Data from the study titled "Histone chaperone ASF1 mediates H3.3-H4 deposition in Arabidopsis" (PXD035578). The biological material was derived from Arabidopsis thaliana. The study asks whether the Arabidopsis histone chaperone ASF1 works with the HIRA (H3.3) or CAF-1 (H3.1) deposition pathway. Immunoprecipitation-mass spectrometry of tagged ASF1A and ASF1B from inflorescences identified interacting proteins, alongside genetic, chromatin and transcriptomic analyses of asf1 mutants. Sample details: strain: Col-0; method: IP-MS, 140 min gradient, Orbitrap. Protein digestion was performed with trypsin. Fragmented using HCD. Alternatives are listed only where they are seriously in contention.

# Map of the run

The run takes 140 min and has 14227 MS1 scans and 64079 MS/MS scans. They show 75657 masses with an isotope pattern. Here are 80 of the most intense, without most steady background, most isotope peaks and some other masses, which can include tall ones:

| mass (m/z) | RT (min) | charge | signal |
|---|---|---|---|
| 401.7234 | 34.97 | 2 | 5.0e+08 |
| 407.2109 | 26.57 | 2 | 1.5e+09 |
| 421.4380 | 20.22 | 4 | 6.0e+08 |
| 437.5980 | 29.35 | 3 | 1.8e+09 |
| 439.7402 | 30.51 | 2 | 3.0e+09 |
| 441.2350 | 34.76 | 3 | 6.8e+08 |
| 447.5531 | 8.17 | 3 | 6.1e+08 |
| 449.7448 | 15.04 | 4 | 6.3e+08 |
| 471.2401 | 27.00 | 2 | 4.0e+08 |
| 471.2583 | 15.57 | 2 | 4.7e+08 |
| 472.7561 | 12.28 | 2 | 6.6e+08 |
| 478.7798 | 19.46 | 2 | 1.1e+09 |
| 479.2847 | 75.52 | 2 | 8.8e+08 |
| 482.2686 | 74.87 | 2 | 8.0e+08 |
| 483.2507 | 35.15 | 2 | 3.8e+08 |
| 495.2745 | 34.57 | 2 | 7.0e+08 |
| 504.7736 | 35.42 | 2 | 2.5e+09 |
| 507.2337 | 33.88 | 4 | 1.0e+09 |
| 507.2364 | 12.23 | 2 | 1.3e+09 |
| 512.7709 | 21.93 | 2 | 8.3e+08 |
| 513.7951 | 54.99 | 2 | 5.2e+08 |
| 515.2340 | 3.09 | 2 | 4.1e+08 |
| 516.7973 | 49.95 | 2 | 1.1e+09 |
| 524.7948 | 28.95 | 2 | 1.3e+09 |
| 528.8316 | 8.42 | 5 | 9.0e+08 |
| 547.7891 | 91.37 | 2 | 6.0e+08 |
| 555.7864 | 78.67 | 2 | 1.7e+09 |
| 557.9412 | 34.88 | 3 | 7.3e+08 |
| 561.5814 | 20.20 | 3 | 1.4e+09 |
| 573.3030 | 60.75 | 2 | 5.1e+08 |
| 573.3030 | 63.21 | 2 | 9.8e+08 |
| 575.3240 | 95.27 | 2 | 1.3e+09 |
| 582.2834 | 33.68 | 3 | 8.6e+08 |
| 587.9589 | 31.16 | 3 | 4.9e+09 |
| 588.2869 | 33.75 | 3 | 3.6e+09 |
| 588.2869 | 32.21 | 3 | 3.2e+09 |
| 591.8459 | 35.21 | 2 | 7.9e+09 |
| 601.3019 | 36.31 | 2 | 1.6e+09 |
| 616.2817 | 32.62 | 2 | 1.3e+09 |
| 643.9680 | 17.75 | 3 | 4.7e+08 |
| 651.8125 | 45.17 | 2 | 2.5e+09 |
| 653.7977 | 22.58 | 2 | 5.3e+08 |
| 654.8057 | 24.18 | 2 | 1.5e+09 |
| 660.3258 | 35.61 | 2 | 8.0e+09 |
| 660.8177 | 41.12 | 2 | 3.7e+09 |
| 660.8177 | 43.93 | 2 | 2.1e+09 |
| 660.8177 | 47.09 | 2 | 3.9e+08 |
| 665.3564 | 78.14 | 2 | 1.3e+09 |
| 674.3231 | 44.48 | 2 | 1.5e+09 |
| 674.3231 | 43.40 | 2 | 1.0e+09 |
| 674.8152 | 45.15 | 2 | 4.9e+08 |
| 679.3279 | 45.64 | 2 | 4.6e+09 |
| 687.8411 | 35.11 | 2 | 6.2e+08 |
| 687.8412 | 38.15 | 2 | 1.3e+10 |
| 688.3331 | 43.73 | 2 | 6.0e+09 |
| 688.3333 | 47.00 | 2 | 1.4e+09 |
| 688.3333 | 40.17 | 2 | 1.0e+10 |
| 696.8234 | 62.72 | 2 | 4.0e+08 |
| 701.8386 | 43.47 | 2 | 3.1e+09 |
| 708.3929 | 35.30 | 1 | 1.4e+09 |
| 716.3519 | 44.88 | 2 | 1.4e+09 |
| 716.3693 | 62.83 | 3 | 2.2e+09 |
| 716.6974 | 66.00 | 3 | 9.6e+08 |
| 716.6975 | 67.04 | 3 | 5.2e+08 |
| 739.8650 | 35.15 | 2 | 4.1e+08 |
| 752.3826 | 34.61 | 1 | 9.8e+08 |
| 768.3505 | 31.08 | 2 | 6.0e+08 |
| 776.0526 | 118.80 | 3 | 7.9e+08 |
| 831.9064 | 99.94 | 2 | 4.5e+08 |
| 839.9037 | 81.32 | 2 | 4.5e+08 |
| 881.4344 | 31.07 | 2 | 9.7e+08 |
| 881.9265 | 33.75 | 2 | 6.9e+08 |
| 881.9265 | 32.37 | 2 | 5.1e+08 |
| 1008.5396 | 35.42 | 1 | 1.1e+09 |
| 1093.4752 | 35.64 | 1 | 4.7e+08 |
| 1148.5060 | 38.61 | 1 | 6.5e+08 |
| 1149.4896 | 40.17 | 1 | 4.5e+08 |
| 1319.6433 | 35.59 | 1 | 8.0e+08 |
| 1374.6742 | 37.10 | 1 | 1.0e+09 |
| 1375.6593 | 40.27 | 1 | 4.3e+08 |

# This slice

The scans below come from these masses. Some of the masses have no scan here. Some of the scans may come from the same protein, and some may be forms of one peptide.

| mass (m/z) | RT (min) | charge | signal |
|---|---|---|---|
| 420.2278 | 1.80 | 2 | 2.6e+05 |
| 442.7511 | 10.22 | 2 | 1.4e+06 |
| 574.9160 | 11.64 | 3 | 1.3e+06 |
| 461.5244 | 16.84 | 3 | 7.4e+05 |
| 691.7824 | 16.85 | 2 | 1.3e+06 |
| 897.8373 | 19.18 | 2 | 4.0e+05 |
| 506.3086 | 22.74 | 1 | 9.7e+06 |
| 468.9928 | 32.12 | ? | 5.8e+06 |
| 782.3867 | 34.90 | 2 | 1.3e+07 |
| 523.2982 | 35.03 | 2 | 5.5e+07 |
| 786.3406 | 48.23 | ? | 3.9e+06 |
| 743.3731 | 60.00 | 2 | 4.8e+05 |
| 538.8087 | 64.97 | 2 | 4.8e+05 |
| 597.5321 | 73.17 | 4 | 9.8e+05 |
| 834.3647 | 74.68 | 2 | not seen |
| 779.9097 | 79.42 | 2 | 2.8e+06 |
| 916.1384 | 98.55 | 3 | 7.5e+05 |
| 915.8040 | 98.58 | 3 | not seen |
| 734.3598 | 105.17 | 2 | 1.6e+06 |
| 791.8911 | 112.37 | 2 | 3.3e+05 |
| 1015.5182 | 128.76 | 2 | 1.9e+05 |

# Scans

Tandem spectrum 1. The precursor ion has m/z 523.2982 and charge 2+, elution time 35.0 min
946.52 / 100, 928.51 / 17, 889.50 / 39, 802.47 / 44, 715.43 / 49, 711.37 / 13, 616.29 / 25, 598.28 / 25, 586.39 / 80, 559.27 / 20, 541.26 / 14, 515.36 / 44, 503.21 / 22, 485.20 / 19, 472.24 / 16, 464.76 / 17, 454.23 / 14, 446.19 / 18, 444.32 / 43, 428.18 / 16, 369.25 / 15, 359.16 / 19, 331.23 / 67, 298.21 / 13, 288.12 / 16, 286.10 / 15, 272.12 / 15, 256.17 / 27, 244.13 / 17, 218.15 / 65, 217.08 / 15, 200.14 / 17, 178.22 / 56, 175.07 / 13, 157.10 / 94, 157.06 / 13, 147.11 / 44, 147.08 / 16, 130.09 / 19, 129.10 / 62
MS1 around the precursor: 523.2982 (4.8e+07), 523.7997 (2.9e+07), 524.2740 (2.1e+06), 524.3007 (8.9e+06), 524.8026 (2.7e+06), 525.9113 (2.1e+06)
Call: VGSSEAALLAK - 0.99
From: Large ribosomal subunit protein uL10y (RPP0B, Q42112) (or a close relative)
Peak identities:
  946.52 y(10)
  157.10 b(2)
  586.39 y(6)
  331.23 y(3)
  218.15 y(2)
  129.10 a(2)
  715.43 y(7)
  147.11 y(1)
  802.47 y(8)
  515.36 y(5)
  444.32 y(4)
  889.50 y(9)
  256.17 int(AAL)
  130.09 y(1)-17
  359.16 int(SEAA)
  464.76 y(10)-18(2+)
  928.51 y(10)-18
  200.14 y(2)-18
  244.13 b(3)
  288.12 int(SEA)
  147.08 int(SS-28)
  217.08 int(SE)
  369.25 int(AALL)
  272.12 int(EAA)
  175.07 int(SS)
  157.06 int(SS-18)
  298.21 int(ALL)

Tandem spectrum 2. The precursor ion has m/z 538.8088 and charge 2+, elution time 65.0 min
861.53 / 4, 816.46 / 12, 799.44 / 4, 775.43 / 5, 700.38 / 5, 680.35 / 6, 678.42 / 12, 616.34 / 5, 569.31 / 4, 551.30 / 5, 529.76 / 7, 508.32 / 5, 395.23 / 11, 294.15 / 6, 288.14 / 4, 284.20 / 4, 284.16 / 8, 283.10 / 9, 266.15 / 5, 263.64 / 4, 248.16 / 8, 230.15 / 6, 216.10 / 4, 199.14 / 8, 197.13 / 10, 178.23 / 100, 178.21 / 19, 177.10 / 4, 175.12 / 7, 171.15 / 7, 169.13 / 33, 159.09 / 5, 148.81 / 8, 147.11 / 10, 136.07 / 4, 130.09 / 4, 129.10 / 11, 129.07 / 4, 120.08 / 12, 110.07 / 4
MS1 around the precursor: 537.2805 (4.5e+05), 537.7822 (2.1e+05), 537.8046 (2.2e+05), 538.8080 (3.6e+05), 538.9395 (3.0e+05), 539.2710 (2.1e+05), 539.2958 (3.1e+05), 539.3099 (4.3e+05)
Call: QGNVGLIFTK - 0.99
From: Large ribosomal subunit protein uL10y (RPP0B, Q42112) (or a close relative)
Peak identities:
  678.42 y(6)
  120.08 immonium F
  395.23 y(3)
  129.10 y(1)-18
  147.11 y(1)
  283.10 b(3)-17
  248.16 y(2)
  230.15 y(2)-18
  508.32 y(4)
  551.30 b(6)-18
  284.20 int(GLI)
  130.09 y(1)-17
  569.31 b(6)

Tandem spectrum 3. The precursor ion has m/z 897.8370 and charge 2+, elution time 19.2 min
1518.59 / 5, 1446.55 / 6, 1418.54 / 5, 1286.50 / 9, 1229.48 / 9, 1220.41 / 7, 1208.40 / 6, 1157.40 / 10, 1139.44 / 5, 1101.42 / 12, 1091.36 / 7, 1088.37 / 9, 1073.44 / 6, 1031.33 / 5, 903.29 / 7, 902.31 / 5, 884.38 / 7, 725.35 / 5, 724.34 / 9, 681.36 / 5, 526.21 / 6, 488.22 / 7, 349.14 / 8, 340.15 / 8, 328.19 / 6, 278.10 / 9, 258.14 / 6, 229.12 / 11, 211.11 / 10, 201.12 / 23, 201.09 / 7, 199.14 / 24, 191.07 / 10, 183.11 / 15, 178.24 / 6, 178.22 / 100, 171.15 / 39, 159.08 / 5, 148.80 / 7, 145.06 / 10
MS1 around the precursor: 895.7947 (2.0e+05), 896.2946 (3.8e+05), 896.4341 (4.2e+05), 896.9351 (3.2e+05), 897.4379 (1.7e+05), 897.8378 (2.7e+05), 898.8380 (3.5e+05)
Call: VVEC(cam)VHC(cam)GC(cam)QGC(cam)ASGD - 0.99
From: hypothetical protein (At4g21110, A0A384L3G1)
Peak identities:
  171.15 a(2)
  199.14 b(2)
  1101.42 b(9)
  191.07 y(2)
  724.34 b(6)
  1229.48 b(10)
  278.10 y(3)
  1286.50 b(11)
  349.14 y(4)
  884.38 b(7)
  488.22 b(4)
  328.19 b(3)
  1446.55 b(12)
  1208.40 y(11)
  1418.54 a(12)

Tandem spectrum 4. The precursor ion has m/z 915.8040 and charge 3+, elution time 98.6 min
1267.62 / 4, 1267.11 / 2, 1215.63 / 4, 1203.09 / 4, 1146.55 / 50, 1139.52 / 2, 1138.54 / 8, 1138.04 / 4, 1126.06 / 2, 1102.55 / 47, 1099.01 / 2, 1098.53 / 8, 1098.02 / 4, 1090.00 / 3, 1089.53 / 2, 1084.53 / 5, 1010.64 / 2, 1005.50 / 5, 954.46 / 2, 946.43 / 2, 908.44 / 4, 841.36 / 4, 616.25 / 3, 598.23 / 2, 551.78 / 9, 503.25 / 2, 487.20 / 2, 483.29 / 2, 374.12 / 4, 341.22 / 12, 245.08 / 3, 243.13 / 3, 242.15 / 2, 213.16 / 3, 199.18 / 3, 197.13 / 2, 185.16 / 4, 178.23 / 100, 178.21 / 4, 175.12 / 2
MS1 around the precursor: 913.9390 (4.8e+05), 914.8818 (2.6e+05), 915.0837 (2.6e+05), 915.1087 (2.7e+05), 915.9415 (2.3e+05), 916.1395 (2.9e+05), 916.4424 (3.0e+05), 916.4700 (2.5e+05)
Call: VIQIPPPRPLC(cam)ASQYALANYAC(cam)SR - 0.90
From: Tetratricopeptide repeat (TPR)-like superfamily protein (At3g63095, A8MRN4)
Peak identities:
  1146.55 y(20)(2+)
  341.22 b(3)
  1138.54 y(20)-17(2+) M+1
  1098.53 y(19)(2+) M+1
  1203.09 y(21)(2+)
  1267.62 y(22)(2+) M+1
  185.16 a(2)
  1138.04 y(20)-17(2+)
  1098.02 y(19)(2+)
  841.36 y(7)
  213.16 b(2)
  1267.11 y(22)(2+)
  1089.53 y(19)-17(2+)
  954.46 y(8)
  175.12 y(1)

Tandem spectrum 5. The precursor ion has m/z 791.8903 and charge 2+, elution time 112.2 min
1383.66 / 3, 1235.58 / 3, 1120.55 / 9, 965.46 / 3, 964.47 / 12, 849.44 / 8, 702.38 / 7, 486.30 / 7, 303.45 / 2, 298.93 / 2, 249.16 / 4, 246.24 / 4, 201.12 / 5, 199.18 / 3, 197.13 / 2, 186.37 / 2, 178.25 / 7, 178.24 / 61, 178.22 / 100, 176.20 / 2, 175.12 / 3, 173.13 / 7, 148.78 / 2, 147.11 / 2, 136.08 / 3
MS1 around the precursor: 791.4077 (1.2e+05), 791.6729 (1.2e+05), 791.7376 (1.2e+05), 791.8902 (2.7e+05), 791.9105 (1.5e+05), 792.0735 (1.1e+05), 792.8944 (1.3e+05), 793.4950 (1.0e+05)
Call: SLFDGVDFSEPLTR - 0.99
From: Heat shock 70 kDa protein BIP1 (BIP1, Q9LKR3) (or a close relative)
Peak identities:
  964.47 y(8)
  1120.55 y(10)
  849.44 y(7)
  702.38 y(6)
  173.13 a(2)
  486.30 y(4)
  201.12 b(2)
  175.12 y(1)
  1235.58 y(11)

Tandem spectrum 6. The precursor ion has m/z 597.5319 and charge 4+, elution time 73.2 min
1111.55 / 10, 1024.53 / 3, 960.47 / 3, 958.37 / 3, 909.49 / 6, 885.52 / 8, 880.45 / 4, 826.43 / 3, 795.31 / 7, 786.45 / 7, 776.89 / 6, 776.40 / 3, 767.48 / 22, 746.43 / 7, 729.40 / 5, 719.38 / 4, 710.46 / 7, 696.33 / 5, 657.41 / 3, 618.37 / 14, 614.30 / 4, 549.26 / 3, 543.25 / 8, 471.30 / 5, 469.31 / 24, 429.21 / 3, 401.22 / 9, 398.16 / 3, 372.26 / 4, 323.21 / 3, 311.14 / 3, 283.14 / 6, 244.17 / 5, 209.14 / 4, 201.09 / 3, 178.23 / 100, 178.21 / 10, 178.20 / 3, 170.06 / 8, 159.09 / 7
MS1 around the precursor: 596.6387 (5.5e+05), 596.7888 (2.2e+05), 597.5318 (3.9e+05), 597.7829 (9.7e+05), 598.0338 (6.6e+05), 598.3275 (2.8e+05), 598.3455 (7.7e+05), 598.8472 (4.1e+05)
Call: WGDSHSAAYSTLSDYQFARPK - 0.90
From: Methylenetetrahydrofolate reductase (NADH) 1 (MTHFR1, Q9SE60)
Peak identities:
  618.37 y(5)
  1111.55 y(9)
  159.09 immonium W
  746.43 y(6)
  909.49 y(7)
  471.30 y(4)
  244.17 y(2)
  729.40 y(6)-17
  1024.53 y(8)

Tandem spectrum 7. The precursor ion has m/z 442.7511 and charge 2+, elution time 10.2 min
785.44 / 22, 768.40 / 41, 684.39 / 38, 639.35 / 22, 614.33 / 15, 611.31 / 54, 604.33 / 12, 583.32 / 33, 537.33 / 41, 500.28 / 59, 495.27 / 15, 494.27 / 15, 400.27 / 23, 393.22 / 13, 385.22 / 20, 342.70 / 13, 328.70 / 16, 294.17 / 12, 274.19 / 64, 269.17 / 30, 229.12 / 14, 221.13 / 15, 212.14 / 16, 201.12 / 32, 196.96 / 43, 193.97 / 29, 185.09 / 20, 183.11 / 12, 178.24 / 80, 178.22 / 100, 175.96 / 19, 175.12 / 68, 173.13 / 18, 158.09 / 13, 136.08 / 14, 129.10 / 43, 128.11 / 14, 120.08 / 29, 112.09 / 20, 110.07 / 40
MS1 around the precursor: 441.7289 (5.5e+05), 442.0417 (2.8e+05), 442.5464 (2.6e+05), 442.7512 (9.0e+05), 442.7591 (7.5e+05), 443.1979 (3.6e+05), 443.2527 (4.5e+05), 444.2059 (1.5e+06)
Call: RPVEEVR - 0.85
From: J domain-containing protein (AXX17_At1g56290, A0A178W0B6)
Peak identities:
  175.12 y(1)
  274.19 y(2)
  611.31 b(5)
  583.32 a(5)
  112.09 immonium R-17
  385.22 y(3)-18
  158.09 y(1)-17
Probably co-isolated: VTFHRPK [z=2] - b(2) 201.12, y(3) 400.27, y(4) 537.33, y(5) 684.39, y(6) 785.44

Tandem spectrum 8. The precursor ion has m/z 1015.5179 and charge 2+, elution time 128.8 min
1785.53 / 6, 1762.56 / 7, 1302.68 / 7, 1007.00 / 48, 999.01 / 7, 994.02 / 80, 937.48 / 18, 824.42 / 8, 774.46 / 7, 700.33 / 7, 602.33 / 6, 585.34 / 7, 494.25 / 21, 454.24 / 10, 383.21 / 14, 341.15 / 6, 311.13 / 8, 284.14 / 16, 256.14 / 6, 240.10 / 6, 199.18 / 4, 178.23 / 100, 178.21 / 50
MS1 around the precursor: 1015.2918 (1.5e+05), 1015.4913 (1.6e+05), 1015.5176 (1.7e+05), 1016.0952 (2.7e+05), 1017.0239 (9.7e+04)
Call: no confident match

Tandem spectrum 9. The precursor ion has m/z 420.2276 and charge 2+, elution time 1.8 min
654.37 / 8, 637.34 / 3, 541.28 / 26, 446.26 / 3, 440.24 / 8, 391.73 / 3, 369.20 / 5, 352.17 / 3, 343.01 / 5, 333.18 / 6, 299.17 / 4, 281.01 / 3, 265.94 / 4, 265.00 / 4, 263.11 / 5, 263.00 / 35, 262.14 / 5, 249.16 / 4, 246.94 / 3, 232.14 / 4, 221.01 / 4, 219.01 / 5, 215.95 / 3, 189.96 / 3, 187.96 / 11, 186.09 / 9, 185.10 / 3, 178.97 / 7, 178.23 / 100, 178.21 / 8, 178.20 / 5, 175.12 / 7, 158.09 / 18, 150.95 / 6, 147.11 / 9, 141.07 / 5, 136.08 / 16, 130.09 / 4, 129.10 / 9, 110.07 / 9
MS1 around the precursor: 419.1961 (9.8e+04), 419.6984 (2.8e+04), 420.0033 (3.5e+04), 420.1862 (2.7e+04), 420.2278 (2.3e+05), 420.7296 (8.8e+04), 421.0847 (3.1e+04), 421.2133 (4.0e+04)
Call: NAITAHGR - 0.99
From: Probable pectinesterase/pectinesterase inhibitor 25 (PME25, Q94CB1) (or a close relative)
Peak identities:
  541.28 y(5)
  158.09 a(2)
  110.07 immonium H
  186.09 b(2)
  654.37 y(6)
  440.24 y(4)
  175.12 y(1)
  369.20 y(3)
  262.14 y(5)-18(2+)
  232.14 y(2)
  299.17 b(3)
  352.17 y(3)-17
  637.34 y(6)-17

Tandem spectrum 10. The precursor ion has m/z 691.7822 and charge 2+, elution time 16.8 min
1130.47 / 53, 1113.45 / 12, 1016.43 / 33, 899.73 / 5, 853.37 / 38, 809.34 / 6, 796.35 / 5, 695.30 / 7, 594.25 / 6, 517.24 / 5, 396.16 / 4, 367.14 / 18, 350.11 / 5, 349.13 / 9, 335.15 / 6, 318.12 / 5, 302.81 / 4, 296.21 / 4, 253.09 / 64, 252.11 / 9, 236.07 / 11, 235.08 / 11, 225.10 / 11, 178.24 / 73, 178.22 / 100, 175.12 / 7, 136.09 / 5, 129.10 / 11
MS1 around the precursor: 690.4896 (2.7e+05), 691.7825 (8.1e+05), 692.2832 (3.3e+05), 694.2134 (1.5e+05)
Call: DHNYGTTC(cam)VC(cam)R - 0.99
From: hypothetical protein (At4g21110, A0A384L3G1)
Peak identities:
  253.09 b(2)
  1130.47 y(9)
  853.37 y(7)
  1016.43 y(8)
  367.14 b(3)
  1113.45 y(9)-17
  225.10 a(2)
  235.08 b(2)-18
  349.13 b(3)-18
  252.11 int(HN)
  175.12 y(1)
  695.30 y(5)
  335.15 y(2)
  594.25 y(4)
  318.12 y(2)-17
  796.35 y(6)

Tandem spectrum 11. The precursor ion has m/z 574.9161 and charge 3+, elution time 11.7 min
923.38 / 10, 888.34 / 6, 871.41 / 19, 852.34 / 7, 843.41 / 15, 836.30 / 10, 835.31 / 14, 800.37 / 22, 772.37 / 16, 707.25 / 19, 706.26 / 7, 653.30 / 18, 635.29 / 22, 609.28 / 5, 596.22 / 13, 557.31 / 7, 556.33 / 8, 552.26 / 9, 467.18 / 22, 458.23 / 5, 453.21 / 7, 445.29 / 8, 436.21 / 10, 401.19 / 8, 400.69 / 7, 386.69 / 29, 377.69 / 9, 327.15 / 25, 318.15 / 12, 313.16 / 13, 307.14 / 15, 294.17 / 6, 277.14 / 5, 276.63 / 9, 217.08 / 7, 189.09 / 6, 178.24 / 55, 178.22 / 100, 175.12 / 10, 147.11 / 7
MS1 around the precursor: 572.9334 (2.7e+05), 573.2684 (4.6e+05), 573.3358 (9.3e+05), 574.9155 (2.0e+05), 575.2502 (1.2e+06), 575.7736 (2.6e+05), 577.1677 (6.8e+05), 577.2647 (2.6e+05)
Call: HREETFAQQEC(cam)C(cam)K - 0.99
From: Tetratricopeptide repeat (TPR)-like superfamily protein (At3g63095, A8MRN4)
Peak identities:
  327.15 b(5)(2+)
  467.18 y(3)
  635.29 b(5)-18
  800.37 b(6)
  707.25 y(5)-17
  871.41 b(7)
  653.30 b(5)
  772.37 a(6)
  843.41 a(7)
  307.14 y(2)
  835.31 y(6)-17
  596.22 y(4)
  318.15 b(5)-18(2+)
  436.21 b(7)(2+)
  923.38 y(7)
  552.26 b(4)
  276.63 b(4)(2+)
  401.19 b(6)(2+) M+1
  400.69 b(6)(2+)
  706.26 y(5)-18
  852.34 y(6)
  147.11 y(1)
  294.17 b(2)
  277.14 b(2)-17

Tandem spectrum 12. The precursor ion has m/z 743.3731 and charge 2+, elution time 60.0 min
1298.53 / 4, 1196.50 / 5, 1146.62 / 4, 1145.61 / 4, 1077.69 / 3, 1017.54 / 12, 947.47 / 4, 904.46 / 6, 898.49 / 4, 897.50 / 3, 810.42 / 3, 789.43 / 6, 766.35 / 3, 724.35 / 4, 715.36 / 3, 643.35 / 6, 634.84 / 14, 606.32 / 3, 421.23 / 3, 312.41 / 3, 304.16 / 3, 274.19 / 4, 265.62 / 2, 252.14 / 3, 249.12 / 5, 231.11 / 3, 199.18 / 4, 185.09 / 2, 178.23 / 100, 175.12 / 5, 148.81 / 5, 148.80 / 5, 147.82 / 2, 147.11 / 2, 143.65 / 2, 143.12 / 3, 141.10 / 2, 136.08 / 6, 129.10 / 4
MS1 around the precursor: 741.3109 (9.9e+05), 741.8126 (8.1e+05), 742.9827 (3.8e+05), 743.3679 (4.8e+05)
Call: unknown

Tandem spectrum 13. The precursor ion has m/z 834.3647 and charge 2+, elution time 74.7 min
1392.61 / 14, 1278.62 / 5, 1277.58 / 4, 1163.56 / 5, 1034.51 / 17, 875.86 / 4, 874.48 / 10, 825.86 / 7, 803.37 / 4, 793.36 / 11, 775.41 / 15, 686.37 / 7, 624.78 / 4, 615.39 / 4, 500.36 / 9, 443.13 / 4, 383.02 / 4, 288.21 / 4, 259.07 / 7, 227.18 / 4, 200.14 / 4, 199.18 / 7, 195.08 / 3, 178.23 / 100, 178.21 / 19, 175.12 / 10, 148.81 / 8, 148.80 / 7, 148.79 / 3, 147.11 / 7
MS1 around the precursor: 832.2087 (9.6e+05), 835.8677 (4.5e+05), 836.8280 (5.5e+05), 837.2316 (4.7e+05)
Call: QM(ox)DNEC(cam)VC(cam)DLLVR - 0.99
From: Tetratricopeptide repeat (TPR)-like superfamily protein (At3g63095, A8MRN4)
Peak identities:
  1034.51 y(8)
  775.41 y(6)
  1392.61 y(11)
  175.12 y(1)
  874.48 y(7)
  500.36 y(4)
  825.86 parent-17(2+)
  259.07 b(2)-17
  1163.56 y(9)
  615.39 y(5)
  1277.58 y(10)

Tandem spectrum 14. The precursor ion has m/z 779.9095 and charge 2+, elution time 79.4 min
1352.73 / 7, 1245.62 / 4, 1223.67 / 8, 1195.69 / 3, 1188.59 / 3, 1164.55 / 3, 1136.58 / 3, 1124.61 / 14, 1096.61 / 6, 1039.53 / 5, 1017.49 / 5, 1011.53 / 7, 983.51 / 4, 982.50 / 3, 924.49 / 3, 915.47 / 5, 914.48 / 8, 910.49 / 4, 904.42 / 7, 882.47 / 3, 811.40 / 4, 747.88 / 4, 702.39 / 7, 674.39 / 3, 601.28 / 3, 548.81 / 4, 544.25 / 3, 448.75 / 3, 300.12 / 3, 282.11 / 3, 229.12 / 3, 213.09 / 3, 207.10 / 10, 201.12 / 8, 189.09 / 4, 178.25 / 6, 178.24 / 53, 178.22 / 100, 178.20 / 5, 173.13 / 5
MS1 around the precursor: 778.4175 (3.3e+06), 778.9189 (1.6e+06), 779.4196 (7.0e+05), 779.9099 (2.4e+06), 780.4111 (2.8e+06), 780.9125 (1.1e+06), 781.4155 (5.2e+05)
Call: LSIGPPHPDPIVETS - 0.99
From: Protein FORGETTER 1 (FGT1, F4IF36)
Peak identities:
  1124.61 b(11)
  207.10 y(2)
  914.48 b(9)
  1223.67 b(12)
  201.12 b(2)
  1011.53 b(10)
  1352.73 b(13)
  702.39 b(7)
  1096.61 a(11)
  173.13 a(2)
  189.09 y(2)-18
  1245.62 y(12)
  544.25 int(PPHPD)
  1188.59 y(11)
  1195.69 a(12)

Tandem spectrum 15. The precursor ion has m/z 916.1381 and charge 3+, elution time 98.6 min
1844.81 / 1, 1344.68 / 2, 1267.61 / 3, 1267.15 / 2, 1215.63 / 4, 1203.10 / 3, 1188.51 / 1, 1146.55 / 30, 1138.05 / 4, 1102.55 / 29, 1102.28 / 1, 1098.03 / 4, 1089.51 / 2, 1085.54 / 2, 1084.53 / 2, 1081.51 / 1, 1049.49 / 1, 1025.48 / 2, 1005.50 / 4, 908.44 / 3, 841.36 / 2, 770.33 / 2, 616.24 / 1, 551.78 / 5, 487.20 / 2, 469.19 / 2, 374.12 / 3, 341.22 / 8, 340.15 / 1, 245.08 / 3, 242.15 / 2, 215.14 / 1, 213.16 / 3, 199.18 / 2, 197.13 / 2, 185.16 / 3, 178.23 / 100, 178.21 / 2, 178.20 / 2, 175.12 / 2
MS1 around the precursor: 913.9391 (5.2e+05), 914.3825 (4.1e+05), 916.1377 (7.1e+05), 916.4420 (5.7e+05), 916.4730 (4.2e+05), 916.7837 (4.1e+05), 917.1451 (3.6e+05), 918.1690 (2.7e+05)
Call: VIQIPPPRPLC(cam)ASQYALANYAC(cam)SR picked at isotope +1 - 0.90
From: Tetratricopeptide repeat (TPR)-like superfamily protein (At3g63095, A8MRN4)
Peak identities:
  1146.55 y(20)(2+)
  341.22 b(3)
  1098.03 y(19)(2+)
  1138.05 y(20)-17(2+)
  1203.10 y(21)(2+)
  185.16 a(2)
  213.16 b(2)
  1267.15 y(22)(2+)
  1089.51 y(19)-17(2+)
  175.12 y(1)
  841.36 y(7)
  770.33 y(6)
  1025.48 y(9)
  1049.49 y(18)(2+)
  1844.81 y(16)

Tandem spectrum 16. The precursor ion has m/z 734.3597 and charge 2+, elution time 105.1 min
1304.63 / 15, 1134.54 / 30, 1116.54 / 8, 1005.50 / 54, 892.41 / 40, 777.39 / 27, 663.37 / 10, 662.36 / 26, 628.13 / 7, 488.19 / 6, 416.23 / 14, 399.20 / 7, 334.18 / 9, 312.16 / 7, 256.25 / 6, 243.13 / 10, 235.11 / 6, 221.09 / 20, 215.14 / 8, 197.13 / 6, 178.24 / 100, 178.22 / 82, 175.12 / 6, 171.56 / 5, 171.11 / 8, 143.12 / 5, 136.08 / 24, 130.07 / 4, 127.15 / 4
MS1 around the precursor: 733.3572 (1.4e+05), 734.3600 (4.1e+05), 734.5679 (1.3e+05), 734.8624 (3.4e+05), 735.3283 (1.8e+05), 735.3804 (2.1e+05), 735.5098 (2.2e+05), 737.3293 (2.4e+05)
Call: YGLELDDFVSGPR - 0.99
From: Protein FORGETTER 1 (FGT1, F4IF36)
Peak identities:
  1005.50 y(9)
  892.41 y(8)
  1134.54 y(10)
  777.39 y(7)
  662.36 y(6)
  136.08 immonium Y
  221.09 b(2)
  416.23 y(4)
  243.13 int(LE)
  334.18 b(3)
  215.14 int(LE-28)
  171.11 int(GL)
  312.16 y(3)-17
  175.12 y(1)
  143.12 int(GL-28)

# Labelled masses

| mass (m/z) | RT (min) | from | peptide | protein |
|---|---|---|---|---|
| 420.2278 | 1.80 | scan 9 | NAITAHGR | PME25 (or a close relative) |
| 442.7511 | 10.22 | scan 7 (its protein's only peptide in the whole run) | RPVEEVR | J domain-containing protein (A0A178W0B6) (rests on one peptide) |
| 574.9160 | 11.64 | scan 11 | HREETFAQQEC(cam)C(cam)K | Tetratricopeptide repeat (TPR)-like superfamily protein (A8MRN4) |
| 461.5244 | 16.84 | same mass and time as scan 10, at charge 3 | DHNYGTTC(cam)VC(cam)R | hypothetical protein (A0A384L3G1) |
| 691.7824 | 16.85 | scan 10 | DHNYGTTC(cam)VC(cam)R | hypothetical protein (A0A384L3G1) |
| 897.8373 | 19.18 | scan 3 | VVEC(cam)VHC(cam)GC(cam)QGC(cam)ASGD | hypothetical protein (A0A384L3G1) |
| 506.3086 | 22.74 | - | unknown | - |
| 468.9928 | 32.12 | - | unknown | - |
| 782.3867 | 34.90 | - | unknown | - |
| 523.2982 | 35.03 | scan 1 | VGSSEAALLAK | RPP0B (or a close relative) |
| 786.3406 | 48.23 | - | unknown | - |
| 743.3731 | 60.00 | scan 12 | unknown | - |
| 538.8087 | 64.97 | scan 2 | QGNVGLIFTK | RPP0B (or a close relative) |
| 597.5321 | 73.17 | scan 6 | WGDSHSAAYSTLSDYQFARPK | MTHFR1 |
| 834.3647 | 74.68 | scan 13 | QM(ox)DNEC(cam)VC(cam)DLLVR | Tetratricopeptide repeat (TPR)-like superfamily protein (A8MRN4) |
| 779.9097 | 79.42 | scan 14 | LSIGPPHPDPIVETS | FGT1 |
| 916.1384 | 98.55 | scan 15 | VIQIPPPRPLC(cam)ASQYALANYAC(cam)SR picked at isotope +1 | Tetratricopeptide repeat (TPR)-like superfamily protein (A8MRN4) |
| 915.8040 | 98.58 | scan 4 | VIQIPPPRPLC(cam)ASQYALANYAC(cam)SR | Tetratricopeptide repeat (TPR)-like superfamily protein (A8MRN4) |
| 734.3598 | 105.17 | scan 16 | YGLELDDFVSGPR | FGT1 |
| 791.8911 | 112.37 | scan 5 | SLFDGVDFSEPLTR | BIP1 (or a close relative) |
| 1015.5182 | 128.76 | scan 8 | unknown | - |

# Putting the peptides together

- Scans 1 and 2: 2 peptides of Large ribosomal subunit protein uL10y (RPP0B, Q42112). These scans cover residues 85-94 and 169-179 of its 320 residues. Each could also come from a close relative.
- Scans 3 and 10: 2 peptides of hypothetical protein (At4g21110, A0A384L3G1). These scans cover residues 110-120 and 130-145 of its 145 residues.
- Scans 4, 11, 13 and 15: 3 peptides of Tetratricopeptide repeat (TPR)-like superfamily protein (At3g63095, A8MRN4). These scans cover residues 23-46, 190-202 and 206-218 of its 250 residues.
- Scans 14 and 16: 2 peptides of Protein FORGETTER 1 (FGT1, F4IF36). These scans cover residues 208-222 and 600-612 of its 1295 residues.